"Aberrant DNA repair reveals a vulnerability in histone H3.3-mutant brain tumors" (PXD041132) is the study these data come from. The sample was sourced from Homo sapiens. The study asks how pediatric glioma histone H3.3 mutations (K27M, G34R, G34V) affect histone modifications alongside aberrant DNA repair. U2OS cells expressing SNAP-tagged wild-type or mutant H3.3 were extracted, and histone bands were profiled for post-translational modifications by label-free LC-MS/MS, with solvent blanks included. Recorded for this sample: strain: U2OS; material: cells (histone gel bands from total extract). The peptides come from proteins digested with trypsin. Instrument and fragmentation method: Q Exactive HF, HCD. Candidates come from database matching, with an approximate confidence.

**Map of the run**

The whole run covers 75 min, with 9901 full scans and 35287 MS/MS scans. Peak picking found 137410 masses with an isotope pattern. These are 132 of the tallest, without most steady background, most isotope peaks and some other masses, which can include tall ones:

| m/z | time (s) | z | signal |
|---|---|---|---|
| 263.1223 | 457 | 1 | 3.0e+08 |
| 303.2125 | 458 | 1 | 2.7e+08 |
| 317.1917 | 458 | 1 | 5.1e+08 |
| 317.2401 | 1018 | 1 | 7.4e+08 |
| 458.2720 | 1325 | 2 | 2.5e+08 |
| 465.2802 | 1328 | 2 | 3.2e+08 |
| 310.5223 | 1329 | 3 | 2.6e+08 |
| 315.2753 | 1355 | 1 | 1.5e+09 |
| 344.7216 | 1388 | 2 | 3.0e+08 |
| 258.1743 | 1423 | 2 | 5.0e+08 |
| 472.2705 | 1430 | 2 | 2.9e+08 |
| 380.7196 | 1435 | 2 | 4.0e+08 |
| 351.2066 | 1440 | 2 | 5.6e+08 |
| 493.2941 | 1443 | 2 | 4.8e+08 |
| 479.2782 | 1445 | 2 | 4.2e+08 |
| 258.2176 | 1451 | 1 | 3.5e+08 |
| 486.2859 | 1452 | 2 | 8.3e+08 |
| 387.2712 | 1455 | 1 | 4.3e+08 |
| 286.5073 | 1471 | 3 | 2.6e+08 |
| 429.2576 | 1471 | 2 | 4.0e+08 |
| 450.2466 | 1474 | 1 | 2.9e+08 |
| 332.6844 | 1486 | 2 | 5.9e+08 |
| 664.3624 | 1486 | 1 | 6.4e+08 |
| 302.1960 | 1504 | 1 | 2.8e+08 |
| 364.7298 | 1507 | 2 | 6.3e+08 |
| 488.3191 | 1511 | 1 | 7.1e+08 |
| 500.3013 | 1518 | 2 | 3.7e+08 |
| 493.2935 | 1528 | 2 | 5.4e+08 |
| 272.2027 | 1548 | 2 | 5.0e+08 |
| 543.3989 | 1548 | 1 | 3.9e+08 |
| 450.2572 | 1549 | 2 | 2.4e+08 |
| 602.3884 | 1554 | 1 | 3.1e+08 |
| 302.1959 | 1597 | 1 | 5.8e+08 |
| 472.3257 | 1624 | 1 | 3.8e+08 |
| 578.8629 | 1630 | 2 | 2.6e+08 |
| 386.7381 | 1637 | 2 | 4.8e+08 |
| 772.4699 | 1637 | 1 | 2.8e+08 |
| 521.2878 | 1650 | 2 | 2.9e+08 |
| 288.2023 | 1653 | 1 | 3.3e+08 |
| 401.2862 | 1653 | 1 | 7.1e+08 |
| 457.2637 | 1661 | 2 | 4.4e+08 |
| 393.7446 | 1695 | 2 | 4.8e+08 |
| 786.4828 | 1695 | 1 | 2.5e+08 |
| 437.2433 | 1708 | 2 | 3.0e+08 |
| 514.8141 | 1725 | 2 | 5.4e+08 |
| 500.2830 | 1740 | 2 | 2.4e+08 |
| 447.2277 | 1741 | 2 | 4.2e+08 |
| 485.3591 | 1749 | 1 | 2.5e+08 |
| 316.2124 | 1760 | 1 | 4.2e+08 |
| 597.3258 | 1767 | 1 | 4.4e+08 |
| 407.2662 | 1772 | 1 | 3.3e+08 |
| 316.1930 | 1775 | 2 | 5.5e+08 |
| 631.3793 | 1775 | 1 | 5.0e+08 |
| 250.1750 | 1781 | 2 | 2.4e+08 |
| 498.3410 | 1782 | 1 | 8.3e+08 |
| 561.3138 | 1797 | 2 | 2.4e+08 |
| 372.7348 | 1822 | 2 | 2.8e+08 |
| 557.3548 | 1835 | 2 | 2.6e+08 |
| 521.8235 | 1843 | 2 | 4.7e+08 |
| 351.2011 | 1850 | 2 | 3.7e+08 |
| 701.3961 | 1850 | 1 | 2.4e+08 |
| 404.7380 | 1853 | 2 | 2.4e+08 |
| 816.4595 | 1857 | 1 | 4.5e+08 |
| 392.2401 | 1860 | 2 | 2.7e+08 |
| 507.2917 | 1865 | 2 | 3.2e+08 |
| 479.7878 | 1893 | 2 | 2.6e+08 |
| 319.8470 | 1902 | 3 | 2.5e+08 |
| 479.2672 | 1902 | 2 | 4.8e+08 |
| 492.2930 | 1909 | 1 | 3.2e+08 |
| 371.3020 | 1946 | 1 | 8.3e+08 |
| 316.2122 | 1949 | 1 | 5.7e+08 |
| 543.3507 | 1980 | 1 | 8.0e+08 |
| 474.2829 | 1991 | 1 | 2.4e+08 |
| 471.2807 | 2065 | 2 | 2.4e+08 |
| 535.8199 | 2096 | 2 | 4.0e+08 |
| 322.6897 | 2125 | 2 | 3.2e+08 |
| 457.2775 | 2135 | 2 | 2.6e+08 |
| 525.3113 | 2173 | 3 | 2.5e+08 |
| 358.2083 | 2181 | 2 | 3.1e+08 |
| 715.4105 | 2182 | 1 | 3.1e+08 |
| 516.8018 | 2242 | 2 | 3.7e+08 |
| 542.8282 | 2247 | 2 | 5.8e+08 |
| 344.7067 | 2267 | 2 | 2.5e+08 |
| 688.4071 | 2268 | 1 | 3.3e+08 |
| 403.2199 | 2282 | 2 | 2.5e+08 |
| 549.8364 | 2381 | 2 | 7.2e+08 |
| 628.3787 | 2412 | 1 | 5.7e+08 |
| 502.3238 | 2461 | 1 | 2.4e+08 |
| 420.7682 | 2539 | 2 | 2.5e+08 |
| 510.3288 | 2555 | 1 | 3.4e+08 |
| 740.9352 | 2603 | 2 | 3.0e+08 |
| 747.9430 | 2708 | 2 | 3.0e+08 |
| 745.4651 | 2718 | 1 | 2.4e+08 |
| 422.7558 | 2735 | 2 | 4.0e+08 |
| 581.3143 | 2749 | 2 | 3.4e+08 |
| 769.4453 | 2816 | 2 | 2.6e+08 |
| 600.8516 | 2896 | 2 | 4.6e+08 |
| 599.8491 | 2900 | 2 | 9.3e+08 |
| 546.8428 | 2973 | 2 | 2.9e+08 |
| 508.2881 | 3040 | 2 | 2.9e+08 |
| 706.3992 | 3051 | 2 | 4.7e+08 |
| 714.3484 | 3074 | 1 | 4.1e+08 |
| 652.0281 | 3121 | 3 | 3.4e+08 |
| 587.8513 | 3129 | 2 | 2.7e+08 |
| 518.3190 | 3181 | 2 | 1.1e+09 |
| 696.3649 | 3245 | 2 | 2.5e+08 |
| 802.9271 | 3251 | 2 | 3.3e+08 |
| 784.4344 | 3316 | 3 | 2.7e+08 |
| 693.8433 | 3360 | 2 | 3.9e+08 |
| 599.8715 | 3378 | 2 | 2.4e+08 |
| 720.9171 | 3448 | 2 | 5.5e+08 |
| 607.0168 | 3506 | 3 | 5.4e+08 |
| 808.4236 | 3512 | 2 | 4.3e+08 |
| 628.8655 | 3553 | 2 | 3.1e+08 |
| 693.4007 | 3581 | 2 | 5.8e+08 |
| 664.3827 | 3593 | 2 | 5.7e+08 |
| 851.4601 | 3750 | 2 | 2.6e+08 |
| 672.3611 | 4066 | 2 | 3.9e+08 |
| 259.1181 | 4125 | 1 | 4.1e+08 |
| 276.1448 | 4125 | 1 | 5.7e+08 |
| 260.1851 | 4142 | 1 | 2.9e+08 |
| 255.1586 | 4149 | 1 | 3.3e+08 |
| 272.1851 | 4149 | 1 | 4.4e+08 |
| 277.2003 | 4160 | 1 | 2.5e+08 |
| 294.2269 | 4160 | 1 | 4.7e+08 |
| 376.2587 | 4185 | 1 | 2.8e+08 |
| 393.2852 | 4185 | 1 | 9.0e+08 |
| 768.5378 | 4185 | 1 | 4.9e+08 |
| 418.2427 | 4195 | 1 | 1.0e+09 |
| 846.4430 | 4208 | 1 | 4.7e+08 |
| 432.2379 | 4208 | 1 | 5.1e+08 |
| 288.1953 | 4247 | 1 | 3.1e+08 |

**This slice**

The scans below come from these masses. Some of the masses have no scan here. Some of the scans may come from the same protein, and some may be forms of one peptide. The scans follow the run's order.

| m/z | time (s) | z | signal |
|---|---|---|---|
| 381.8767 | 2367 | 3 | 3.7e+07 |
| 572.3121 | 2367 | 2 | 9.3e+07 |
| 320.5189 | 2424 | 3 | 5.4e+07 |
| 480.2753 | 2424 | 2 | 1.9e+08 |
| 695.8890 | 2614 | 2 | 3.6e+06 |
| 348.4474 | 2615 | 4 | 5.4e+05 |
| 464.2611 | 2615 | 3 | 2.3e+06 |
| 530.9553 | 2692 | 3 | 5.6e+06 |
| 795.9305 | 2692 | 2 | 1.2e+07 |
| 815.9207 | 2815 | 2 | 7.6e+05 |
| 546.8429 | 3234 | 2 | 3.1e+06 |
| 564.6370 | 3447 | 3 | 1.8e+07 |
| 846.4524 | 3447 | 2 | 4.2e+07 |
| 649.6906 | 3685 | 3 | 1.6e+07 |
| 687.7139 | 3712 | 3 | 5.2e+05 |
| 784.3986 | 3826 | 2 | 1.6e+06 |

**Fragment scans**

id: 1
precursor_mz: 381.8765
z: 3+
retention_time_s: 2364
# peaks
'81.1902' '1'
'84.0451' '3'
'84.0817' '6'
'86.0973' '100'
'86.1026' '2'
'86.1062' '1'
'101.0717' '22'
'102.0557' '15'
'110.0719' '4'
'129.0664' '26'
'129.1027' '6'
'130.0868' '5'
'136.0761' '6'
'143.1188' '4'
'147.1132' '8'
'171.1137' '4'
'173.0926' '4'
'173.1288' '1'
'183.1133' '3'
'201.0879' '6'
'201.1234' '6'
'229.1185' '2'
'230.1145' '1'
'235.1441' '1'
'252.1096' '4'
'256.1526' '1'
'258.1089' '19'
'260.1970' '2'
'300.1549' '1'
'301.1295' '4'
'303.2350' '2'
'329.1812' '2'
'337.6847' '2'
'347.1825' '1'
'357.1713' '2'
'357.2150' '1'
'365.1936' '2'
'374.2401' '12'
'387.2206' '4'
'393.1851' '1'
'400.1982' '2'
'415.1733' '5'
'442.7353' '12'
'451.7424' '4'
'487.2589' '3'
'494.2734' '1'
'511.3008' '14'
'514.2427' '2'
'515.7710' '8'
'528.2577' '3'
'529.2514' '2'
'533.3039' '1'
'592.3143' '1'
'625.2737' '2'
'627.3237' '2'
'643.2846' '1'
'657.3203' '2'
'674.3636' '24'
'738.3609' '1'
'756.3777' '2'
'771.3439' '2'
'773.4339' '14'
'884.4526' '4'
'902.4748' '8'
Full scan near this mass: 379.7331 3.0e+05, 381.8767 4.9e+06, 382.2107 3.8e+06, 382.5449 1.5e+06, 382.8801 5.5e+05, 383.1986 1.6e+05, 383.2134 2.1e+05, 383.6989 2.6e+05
Fragment ions: 147.1132: y1 | 260.1970: y2 | 374.2401: y3 | 511.3008: y4 | 256.1526: y4^2 | 674.3636: y5 | 337.6847: y5^2 | 773.4339: y6 | 387.2206: y6^2 | 902.4748: y7 | 451.7424: y7^2 | 487.2589: y8^2 | 515.7710: y9^2 | 171.1137: b2 | 129.1027: y1-H2O | 130.0868: y1-NH3 | 357.2150: y3-NH3 | 494.2734: y4-NH3 | 442.7353: y7-H2O^2 | 143.1188: a2 | 101.0717: internal GA-CO | 129.0664: internal GA | 173.0926: internal AE-CO | 201.0879: internal AE | 201.1234: internal EV-CO | 229.1185: internal EV | 252.1096: internal HN | 258.1089: internal GAE | 300.1549: internal AEV | 301.1295: internal YH | 365.1936: internal HNL | 400.1982: internal VYH | 415.1733: internal YHN | 514.2427: internal VYHN | 528.2577: internal YHNL | 84.0451: E-H2O immonium | 84.0817: K-NH3 immonium | 86.0973: L/I immonium | 102.0557: E immonium | 110.0719: H immonium | 136.0761: Y immonium
Interpretation: IGAEVYHNLK
Match confidence: 99%
Lower-ranked matches: nothing close
From: Alpha-enolase (ENO1, P06733)

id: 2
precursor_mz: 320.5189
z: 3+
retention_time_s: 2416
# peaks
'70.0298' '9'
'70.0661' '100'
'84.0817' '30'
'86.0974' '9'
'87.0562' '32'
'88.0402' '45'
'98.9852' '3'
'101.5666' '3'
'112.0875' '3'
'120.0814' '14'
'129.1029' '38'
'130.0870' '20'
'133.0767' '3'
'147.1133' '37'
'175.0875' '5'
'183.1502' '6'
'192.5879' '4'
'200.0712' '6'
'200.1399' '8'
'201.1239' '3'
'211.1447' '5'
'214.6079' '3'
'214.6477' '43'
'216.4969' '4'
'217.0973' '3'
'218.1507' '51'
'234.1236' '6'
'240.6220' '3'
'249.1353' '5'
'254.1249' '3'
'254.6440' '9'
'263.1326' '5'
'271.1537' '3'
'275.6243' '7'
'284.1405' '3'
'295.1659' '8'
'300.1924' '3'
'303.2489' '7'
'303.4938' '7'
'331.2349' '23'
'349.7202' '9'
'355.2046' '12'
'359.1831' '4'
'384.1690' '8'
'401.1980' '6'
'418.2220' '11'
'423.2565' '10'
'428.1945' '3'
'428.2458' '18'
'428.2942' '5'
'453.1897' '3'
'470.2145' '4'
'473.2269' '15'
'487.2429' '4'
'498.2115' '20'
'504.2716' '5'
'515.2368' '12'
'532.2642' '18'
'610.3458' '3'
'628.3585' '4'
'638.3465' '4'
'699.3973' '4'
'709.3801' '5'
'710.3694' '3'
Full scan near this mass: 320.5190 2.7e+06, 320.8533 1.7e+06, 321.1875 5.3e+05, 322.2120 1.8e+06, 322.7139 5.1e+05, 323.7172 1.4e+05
Fragment ions: 147.1133: y1 | 218.1507: y2 | 331.2349: y3 | 214.6477: y4^2 | 349.7202: y6^2 | 423.2565: y7^2 | 418.2220: b3 | 532.2642: b4 | 129.1029: y1-H2O | 130.0870: y1-NH3 | 200.1399: y2-H2O | 201.1239: y2-NH3 | 401.1980: b3-NH3 | 515.2368: b4-NH3 | 87.0562: a1 | 234.1236: a2 | 504.2716: a4 | 183.1502: internal PL-CO | 211.1447: internal PL | 271.1537: internal RN | 70.0661: P immonium | 84.0817: K-NH3 immonium | 86.0974: L/I immonium | 112.0875: R-NH3 immonium | 120.0814: F immonium
Interpretation: NFRNPLAK
Match confidence: 99%
Lower-ranked matches: nothing close
From: Alpha-enolase (ENO1, P06733)

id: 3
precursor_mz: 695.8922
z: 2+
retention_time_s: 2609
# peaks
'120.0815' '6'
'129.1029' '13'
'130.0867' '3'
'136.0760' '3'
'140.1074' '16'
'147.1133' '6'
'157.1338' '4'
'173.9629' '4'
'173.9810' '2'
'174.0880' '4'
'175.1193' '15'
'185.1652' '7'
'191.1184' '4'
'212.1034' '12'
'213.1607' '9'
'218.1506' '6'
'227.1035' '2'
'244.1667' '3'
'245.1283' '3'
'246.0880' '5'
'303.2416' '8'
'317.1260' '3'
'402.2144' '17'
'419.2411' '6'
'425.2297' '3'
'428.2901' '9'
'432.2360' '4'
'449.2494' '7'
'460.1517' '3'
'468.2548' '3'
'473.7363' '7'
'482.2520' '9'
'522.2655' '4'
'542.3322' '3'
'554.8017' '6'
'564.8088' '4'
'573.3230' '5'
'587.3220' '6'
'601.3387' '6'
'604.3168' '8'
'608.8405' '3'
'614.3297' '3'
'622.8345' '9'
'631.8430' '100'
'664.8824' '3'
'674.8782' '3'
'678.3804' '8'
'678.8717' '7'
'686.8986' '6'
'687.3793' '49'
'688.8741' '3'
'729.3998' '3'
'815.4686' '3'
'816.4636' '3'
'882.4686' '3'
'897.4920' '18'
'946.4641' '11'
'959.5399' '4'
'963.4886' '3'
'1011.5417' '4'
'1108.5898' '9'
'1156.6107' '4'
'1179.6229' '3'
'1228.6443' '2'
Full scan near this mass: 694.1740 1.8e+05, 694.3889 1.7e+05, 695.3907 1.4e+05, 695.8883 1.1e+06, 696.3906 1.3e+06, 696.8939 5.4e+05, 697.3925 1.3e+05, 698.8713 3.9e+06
Compared with scan 2, this peptide measures about 431.23 Da heavier. The peaks in common include that scan's y1 and y2. Moved by the same mass: scan 2's b4 to 963.4886 (b8 here).
Fragment ions: 147.1133: y1 | 218.1506: y2 | 428.2901: y4 | 542.3322: y5 | 959.5399: y8 | 432.2360: b4 | 425.2297: b7^2 | 963.4886: b8 | 482.2520: b8^2 | 587.3220: b10^2 | 622.8345: b11^2 | 129.1029: y1-H2O | 130.0867: y1-NH3 | 946.4641: b8-NH3 | 473.7363: b8-NH3^2 | 522.2655: b9-NH3^2 | 1156.6107: b10-NH3 | 614.3297: b11-NH3^2 | 191.1184: a2 | 687.3793: precursor-NH3^2 | 120.0815: F immonium
Interpretation: FAGRNFRNPLAK
Match confidence: 90%
Lower-ranked matches: nothing close
From: Alpha-enolase (ENO1, P06733)

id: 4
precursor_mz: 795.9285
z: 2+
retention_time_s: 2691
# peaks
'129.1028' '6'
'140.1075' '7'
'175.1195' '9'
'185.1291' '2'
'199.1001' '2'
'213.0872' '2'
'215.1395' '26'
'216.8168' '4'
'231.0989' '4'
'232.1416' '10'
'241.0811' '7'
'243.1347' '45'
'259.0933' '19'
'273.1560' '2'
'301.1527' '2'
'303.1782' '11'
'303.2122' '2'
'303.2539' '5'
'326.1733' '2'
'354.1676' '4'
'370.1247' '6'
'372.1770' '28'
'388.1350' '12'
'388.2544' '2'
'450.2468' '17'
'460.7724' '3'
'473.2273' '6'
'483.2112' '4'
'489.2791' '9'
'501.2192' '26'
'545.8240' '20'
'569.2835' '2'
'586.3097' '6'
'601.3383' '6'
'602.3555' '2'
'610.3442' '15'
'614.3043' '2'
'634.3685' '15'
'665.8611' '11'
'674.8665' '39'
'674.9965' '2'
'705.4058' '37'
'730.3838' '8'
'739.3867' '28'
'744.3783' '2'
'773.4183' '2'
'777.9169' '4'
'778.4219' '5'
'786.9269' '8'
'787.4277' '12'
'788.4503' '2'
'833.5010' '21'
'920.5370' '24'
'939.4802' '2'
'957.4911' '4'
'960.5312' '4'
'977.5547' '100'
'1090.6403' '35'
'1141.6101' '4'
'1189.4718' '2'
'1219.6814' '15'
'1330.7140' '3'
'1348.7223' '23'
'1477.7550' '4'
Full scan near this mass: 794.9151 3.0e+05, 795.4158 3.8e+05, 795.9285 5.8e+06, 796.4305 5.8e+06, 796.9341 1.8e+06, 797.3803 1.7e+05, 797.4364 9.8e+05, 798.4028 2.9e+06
Fragment ions: 175.1195: y1 | 232.1416: y2 | 303.1782: y3 | 450.2468: y4 | 634.3685: y5 | 705.4058: y6 | 833.5010: y7 | 920.5370: y8 | 460.7724: y8^2 | 977.5547: y9 | 489.2791: y9^2 | 1090.6403: y10 | 545.8240: y10^2 | 1219.6814: y11 | 610.3442: y11^2 | 1348.7223: y12 | 674.8665: y12^2 | 1477.7550: y13 | 739.3867: y13^2 | 243.1347: b2 | 372.1770: b3 | 501.2192: b4 | 614.3043: b5 | 957.4911: b9 | 1141.6101: b10 | 960.5312: y9-NH3 | 601.3383: y11-H2O^2 | 1330.7140: y12-H2O | 665.8611: y12-H2O^2 | 730.3838: y13-H2O^2 | 354.1676: b3-H2O | 483.2112: b4-H2O | 939.4802: b9-H2O | 215.1395: a2 | 473.2273: a4 | 586.3097: a5 | 786.9269: precursor-H2O^2 | 231.0989: internal EE-CO | 241.0811: internal EE-H2O | 259.0933: internal EE | 273.1560: internal GSK | 370.1247: internal EEE-H2O | 388.1350: internal EEE | 787.4277: precursor-H2O^2 iso1
Interpretation: IEEELGSKAK[Propionyl]FAGR
Match confidence: 90%
Lower-ranked matches: nothing close
From: Alpha-enolase (ENO1, P06733)

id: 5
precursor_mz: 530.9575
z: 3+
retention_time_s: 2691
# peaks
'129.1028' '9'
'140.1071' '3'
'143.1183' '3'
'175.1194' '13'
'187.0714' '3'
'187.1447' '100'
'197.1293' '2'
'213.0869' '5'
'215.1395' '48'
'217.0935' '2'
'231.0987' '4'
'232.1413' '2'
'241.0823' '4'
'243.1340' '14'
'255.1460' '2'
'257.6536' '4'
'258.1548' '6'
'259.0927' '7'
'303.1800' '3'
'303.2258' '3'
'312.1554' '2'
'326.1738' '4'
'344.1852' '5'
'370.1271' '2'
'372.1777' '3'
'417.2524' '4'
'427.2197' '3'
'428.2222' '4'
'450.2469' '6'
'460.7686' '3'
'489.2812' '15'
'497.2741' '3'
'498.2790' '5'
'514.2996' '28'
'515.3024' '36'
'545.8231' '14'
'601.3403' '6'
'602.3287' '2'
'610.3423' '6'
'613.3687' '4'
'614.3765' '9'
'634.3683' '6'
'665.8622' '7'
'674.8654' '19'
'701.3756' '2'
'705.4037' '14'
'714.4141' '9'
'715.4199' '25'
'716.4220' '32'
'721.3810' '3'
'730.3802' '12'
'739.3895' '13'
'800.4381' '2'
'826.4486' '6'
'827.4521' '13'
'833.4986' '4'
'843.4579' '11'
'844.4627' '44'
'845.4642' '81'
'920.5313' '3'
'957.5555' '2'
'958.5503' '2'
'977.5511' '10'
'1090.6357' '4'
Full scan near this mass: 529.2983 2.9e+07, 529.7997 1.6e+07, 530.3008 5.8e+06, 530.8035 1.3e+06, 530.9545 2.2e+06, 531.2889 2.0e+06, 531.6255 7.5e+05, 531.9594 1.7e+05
The same neutral mass as scan 4, at another charge and at about the same time. Shared peaks include that scan's y8^2, y9, y9^2, y10, y10^2, y11^2, y12^2 and y13^2.
Fragment ions: 175.1194: y1 | 232.1413: y2 | 303.1800: y3 | 450.2469: y4 | 634.3683: y5 | 705.4037: y6 | 833.4986: y7 | 417.2524: y7^2 | 920.5313: y8 | 460.7686: y8^2 | 977.5511: y9 | 489.2812: y9^2 | 1090.6357: y10 | 545.8231: y10^2 | 610.3423: y11^2 | 674.8654: y12^2 | 739.3895: y13^2 | 243.1340: b2 | 372.1777: b3 | 601.3403: y11-H2O^2 | 665.8622: y12-H2O^2 | 730.3802: y13-H2O^2 | 215.1395: a2 | 344.1852: a3
Interpretation: IEEELGSKAK[Propionyl]FAGR
Match confidence: 90%
Lower-ranked matches: nothing close
From: Alpha-enolase (ENO1, P06733)

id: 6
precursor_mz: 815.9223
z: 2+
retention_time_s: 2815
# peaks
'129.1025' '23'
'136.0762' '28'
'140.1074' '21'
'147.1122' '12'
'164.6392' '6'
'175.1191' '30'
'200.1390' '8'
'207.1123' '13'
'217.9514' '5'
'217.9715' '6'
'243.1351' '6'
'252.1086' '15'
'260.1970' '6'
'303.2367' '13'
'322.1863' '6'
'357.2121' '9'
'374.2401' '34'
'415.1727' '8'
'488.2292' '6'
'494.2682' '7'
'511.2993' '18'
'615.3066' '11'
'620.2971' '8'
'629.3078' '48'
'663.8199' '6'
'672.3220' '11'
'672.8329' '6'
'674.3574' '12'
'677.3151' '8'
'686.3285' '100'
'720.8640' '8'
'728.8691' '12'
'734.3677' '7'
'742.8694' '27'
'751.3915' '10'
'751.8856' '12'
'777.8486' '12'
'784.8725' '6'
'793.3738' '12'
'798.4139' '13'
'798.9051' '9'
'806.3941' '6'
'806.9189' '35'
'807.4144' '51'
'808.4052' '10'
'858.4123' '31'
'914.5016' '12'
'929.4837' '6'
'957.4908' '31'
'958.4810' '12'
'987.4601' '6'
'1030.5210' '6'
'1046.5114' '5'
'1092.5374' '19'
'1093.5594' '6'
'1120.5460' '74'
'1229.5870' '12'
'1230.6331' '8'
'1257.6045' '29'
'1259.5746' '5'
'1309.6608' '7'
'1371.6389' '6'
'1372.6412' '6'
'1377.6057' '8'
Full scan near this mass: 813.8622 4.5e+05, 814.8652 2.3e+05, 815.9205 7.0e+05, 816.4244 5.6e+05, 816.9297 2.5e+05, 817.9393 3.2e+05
Against scan 1, this peptide measures about 487.22 Da heavier. Recurring here: scan 1's y1, y2, y3, y4 and y5.
Fragment ions: 147.1122: y1 | 260.1970: y2 | 374.2401: y3 | 511.2993: y4 | 674.3574: y5 | 1030.5210: y9 | 488.2292: b4 | 858.4123: b8 | 957.4908: b9 | 1120.5460: b10 | 1257.6045: b11 | 629.3078: b11^2 | 1371.6389: b12 | 686.3285: b12^2 | 742.8694: b13^2 | 129.1025: y1-H2O | 357.2121: y3-NH3 | 494.2682: y4-NH3 | 620.2971: b11-H2O^2 | 677.3151: b12-H2O^2 | 929.4837: a9 | 806.9189: precursor-H2O^2 | 807.4144: precursor-NH3^2 | 252.1086: internal HN | 415.1727: internal YHN | 136.0762: Y immonium | 1372.6412: b12 iso1
Interpretation: EAMRIGAEVYHNLK
Match confidence: 99%
Lower-ranked matches: nothing close
From: Alpha-enolase (ENO1, P06733)

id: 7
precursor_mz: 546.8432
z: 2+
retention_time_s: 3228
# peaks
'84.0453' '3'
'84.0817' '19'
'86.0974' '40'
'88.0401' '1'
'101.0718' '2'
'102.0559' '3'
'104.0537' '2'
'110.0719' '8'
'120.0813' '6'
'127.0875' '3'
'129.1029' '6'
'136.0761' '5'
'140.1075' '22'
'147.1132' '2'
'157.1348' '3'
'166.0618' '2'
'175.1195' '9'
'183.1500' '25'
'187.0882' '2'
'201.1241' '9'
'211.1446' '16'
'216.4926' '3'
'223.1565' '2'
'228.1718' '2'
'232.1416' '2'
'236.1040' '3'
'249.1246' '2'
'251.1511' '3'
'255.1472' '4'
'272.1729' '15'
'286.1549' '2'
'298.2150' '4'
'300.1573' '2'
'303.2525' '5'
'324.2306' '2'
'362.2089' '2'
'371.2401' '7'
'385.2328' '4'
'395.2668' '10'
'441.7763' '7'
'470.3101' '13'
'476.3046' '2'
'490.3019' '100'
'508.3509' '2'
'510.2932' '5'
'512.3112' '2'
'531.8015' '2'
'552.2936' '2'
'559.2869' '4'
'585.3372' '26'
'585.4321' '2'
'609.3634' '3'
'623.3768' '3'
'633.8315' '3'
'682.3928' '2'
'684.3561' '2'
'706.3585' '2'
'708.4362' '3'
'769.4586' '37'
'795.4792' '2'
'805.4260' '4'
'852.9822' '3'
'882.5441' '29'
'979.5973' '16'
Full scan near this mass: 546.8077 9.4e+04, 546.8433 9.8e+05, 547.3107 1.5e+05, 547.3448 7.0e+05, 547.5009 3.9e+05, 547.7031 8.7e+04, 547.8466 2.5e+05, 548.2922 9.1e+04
Fragment ions: 175.1195: y1 | 272.1729: y2 | 371.2401: y3 | 470.3101: y4 | 585.3372: y5 | 769.4586: y6 | 385.2328: y6^2 | 882.5441: y7 | 441.7763: y7^2 | 979.5973: y8 | 490.3019: y8^2 | 211.1446: b2 | 324.2306: b3 | 508.3509: b4 | 623.3768: b5 | 255.1472: y2-NH3 | 183.1500: a2 | 298.2150: internal LK[Propionyl] | 300.1573: internal K[Propionyl]D | 395.2668: internal PLK[Propionyl] | 510.2932: internal PLK[Propionyl]D | 512.3112: internal LK[Propionyl]DV | 609.3634: internal PLK[Propionyl]DV | 708.4362: internal PLK[Propionyl]DVV | 86.0974: L/I immonium | 88.0401: D immonium
Interpretation: IPLK[Propionyl]DVVPR
Match confidence: 90%
Lower-ranked matches: nothing close
From: Tyrosine-protein kinase CSK (CSK, P41240)

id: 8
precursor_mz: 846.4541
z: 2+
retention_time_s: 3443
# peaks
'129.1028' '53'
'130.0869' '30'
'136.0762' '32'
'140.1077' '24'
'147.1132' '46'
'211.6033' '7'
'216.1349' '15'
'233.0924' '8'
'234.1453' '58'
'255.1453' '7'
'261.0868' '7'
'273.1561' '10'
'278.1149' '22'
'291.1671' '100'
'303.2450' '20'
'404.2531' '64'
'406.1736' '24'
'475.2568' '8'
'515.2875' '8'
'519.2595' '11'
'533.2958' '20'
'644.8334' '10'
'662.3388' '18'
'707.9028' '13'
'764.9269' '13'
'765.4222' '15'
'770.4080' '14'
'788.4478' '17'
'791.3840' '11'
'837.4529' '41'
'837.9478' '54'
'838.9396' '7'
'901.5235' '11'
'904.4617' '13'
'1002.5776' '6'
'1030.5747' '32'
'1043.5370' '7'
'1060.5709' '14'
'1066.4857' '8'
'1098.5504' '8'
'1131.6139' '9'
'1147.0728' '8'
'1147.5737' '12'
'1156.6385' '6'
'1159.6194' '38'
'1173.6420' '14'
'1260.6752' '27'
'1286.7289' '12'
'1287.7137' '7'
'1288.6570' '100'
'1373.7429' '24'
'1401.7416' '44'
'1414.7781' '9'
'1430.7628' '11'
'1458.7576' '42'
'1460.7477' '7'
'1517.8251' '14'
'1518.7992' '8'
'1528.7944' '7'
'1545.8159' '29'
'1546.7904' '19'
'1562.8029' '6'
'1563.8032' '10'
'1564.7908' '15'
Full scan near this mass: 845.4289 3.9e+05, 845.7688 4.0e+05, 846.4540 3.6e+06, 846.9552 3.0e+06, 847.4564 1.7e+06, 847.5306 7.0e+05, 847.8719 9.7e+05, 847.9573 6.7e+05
Fragment ions: 147.1132: y1 | 234.1453: y2 | 291.1671: y3 | 404.2531: y4 | 533.2958: y5 | 662.3388: y6 | 791.3840: y7 | 904.4617: y8 | 1060.5709: y9 | 1173.6420: y10 | 1286.7289: y11 | 1414.7781: y12 | 707.9028: y12^2 | 764.9269: y13^2 | 278.1149: b2 | 406.1736: b3 | 519.2595: b4 | 788.4478: b6 | 901.5235: b7 | 1030.5747: b8 | 1159.6194: b9 | 1288.6570: b10 | 644.8334: b10^2 | 1401.7416: b11 | 1458.7576: b12 | 1545.8159: b13 | 129.1028: y1-H2O | 130.0869: y1-NH3 | 216.1349: y2-H2O | 273.1561: y3-H2O | 515.2875: y5-H2O | 1043.5370: y9-NH3 | 1156.6385: y10-NH3 | 261.0868: b2-NH3 | 1002.5776: a8 | 1131.6139: a9 | 1373.7429: a11 | 1430.7628: a12 | 837.4529: precursor-H2O^2 | 837.9478: precursor-NH3^2 | 136.0762: Y immonium | 765.4222: y13^2 iso1
Interpretation: YNQLLRIEEELGSK
Match confidence: 99%
Lower-ranked matches: nothing close
From: Alpha-enolase (ENO1, P06733)

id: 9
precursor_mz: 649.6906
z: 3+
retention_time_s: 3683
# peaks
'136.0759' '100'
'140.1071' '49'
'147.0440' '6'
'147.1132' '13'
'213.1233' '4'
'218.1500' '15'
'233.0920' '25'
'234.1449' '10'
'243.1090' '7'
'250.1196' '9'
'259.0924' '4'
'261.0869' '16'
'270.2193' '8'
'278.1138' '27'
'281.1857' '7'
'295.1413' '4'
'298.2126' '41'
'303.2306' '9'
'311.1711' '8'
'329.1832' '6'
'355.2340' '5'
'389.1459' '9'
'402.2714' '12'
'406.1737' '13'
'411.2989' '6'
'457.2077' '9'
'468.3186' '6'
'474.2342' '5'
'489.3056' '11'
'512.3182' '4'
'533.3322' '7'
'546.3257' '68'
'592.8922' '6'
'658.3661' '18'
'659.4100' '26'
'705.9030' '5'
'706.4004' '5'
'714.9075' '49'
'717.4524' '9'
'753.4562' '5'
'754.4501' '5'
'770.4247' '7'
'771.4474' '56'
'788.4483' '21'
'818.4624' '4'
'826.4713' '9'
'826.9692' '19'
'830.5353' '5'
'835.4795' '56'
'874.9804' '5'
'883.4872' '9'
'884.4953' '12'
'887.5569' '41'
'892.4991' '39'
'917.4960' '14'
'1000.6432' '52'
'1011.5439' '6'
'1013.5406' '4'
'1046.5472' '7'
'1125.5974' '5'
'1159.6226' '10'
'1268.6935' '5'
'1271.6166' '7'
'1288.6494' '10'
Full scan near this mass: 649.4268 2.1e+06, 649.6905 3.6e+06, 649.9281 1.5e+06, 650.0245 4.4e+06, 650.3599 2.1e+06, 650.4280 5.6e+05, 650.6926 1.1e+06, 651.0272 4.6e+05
Relative to scan 8, the neutral mass is about 255.16 Da heavier. The peaks in common include that scan's b2, b3, b6, b9, b10 and y1. Moved by the same mass: that scan's y2 to 489.3056 (y4 here), y3 to 546.3257 (y5 here), y4 to 659.4100 (y6 here), y6 to 917.4960 (y8 here), y7 to 1046.5472 (y9 here).
Fragment ions: 147.1132: y1 | 218.1500: y2 | 402.2714: y3 | 489.3056: y4 | 546.3257: y5 | 659.4100: y6 | 917.4960: y8 | 1046.5472: y9 | 658.3661: y11^2 | 714.9075: y12^2 | 771.4474: y13^2 | 835.4795: y14^2 | 892.4991: y15^2 | 278.1138: b2 | 406.1737: b3 | 788.4483: b6 | 1159.6226: b9 | 1288.6494: b10 | 705.9030: y12-H2O^2 | 706.4004: y12-NH3^2 | 826.4713: y14-H2O^2 | 826.9692: y14-NH3^2 | 883.4872: y15-H2O^2 | 261.0869: b2-NH3 | 389.1459: b3-NH3 | 770.4247: b6-H2O | 884.4953: b7-NH3 | 1013.5406: b8-NH3 | 1271.6166: b10-NH3 | 250.1196: a2 | 243.1090: internal NQ | 259.0924: internal EE | 311.1711: internal GSK[Propionyl]-H2O | 329.1832: internal GSK[Propionyl] | 355.2340: internal QLL | 512.3182: internal LRIE | 136.0759: Y immonium
Interpretation: YNQLLRIEEELGSK[Propionyl]AK
Match confidence: 90%
Lower-ranked matches: nothing close
From: Alpha-enolase (ENO1, P06733)

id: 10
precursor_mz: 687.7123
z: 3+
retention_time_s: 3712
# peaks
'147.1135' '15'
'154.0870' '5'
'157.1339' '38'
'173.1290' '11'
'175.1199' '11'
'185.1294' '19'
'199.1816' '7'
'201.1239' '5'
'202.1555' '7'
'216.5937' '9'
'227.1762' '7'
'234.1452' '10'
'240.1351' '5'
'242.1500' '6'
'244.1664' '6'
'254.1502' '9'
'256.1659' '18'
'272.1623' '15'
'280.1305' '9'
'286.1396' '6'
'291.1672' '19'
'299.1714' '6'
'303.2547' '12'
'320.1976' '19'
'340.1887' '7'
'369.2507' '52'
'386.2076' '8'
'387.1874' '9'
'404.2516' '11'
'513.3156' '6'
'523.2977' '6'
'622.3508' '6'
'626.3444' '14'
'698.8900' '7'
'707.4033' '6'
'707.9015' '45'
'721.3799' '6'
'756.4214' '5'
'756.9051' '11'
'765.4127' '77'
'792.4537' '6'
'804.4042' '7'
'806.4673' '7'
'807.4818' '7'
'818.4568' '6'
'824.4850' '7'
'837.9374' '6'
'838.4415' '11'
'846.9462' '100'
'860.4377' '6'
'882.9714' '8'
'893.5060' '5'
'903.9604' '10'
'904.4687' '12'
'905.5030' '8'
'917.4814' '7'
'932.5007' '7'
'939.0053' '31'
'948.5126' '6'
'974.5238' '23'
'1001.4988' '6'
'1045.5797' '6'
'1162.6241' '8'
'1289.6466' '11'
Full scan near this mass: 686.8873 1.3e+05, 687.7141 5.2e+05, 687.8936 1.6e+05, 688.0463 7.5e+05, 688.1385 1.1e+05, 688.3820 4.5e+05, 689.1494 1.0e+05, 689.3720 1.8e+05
Fragment ions: 147.1135: y1 | 234.1452: y2 | 291.1672: y3 | 404.2516: y4 | 904.4687: y8 | 707.9015: y12^2 | 939.0053: y15^2 | 626.3444: y15^3 | 974.5238: y16^2 | 185.1294: b2 | 387.1874: y7-H2O^2 | 698.8900: y12-H2O^2 | 837.9374: y14-NH3^2 | 756.4214: b12-NH3^2 | 905.5030: b15-H2O^2 | 157.1339: a2
Interpretation: LAK[Carbamidomethyl]YNQLLRIEEELGSK
Match confidence: 35%
Lower-ranked matches: nothing close
From: Alpha-enolase (ENO1, P06733), if the peptide is right

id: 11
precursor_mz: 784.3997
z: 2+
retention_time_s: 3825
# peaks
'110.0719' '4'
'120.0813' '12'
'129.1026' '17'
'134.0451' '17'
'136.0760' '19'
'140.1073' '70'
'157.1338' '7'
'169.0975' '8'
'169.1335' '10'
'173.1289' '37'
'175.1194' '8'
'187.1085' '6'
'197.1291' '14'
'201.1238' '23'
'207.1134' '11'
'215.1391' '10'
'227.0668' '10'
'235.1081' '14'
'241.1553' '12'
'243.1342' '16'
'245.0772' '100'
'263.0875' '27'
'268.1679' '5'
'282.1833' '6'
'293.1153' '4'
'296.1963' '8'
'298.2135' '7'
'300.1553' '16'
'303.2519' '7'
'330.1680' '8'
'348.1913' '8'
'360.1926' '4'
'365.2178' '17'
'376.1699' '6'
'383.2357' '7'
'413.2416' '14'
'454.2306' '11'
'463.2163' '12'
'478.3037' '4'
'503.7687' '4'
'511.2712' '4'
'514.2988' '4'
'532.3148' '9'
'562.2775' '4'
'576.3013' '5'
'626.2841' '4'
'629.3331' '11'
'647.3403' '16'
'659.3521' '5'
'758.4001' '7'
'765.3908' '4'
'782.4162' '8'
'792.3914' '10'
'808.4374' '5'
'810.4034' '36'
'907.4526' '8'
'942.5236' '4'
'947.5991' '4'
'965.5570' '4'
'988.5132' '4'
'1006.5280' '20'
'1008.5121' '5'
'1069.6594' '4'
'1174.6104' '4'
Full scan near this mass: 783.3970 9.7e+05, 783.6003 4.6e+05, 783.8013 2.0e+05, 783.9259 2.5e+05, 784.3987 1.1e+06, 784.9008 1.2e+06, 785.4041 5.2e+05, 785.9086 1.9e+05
Fragment ions: 134.0451: y1 | 263.0875: y2 | 376.1699: y3 | 562.2775: y5 | 758.4001: y7 | 235.1081: b2 | 348.1913: b3 | 532.3148: b4 | 647.3403: b5 | 810.4034: b6 | 907.4526: b7 | 454.2306: b7^2 | 1006.5280: b8 | 503.7687: b8^2 | 245.0772: y2-H2O | 514.2988: b4-H2O | 629.3331: b5-H2O | 792.3914: b6-H2O | 988.5132: b8-H2O | 1174.6104: b10-H2O | 207.1134: a2 | 169.0975: internal VS-H2O | 169.1335: internal PV-CO | 173.1289: internal SI-CO | 187.1085: internal VS | 197.1291: internal PV | 201.1238: internal SI | 215.1391: internal IE-CO | 243.1342: internal IE | 296.1963: internal PVV | 298.2135: internal IK[Propionyl] | 300.1553: internal K[Propionyl]D | 330.1680: internal SIE | 360.1926: internal YPV | 413.2416: internal IK[Propionyl]D | 463.2163: internal K[Propionyl]DY | 576.3013: internal IK[Propionyl]DY | 120.0813: F immonium | 136.0760: Y immonium
Interpretation: SFIK[Propionyl]DYPVVSIED
Match confidence: 90%
Lower-ranked matches: nothing close
From: Alpha-enolase (ENO1, P06733)

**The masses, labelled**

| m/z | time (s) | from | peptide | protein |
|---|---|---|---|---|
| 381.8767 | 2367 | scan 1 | IGAEVYHNLK | ENO1 |
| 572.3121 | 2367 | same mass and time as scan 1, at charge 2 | IGAEVYHNLK | ENO1 |
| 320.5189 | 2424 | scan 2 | NFRNPLAK | ENO1 |
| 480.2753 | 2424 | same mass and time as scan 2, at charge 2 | NFRNPLAK | ENO1 |
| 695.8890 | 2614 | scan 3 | FAGRNFRNPLAK | ENO1 |
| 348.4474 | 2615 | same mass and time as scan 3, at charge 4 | FAGRNFRNPLAK | ENO1 |
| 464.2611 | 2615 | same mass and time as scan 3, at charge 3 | FAGRNFRNPLAK | ENO1 |
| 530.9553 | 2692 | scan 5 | IEEELGSKAK[Propionyl]FAGR | ENO1 |
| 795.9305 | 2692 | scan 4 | IEEELGSKAK[Propionyl]FAGR | ENO1 |
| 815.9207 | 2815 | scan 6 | EAMRIGAEVYHNLK | ENO1 |
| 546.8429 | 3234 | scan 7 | IPLK[Propionyl]DVVPR | CSK |
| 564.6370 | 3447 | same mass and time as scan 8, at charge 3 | YNQLLRIEEELGSK | ENO1 |
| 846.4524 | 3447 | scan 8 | YNQLLRIEEELGSK | ENO1 |
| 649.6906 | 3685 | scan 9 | YNQLLRIEEELGSK[Propionyl]AK | ENO1 |
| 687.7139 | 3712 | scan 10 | LAK[Carbamidomethyl]YNQLLRIEEELGSK (only a guess) | ENO1, if the peptide is right |
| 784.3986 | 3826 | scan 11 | SFIK[Propionyl]DYPVVSIED | ENO1 |

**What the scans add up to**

- Scans 1, 2, 3, 4, 5, 6, 8, 9 and 11: 8 peptides of Alpha-enolase (ENO1, P06733). These scans cover residues 180-193, 282-294 and 407-434 of its 434 residues. Scan 10 may belong here too.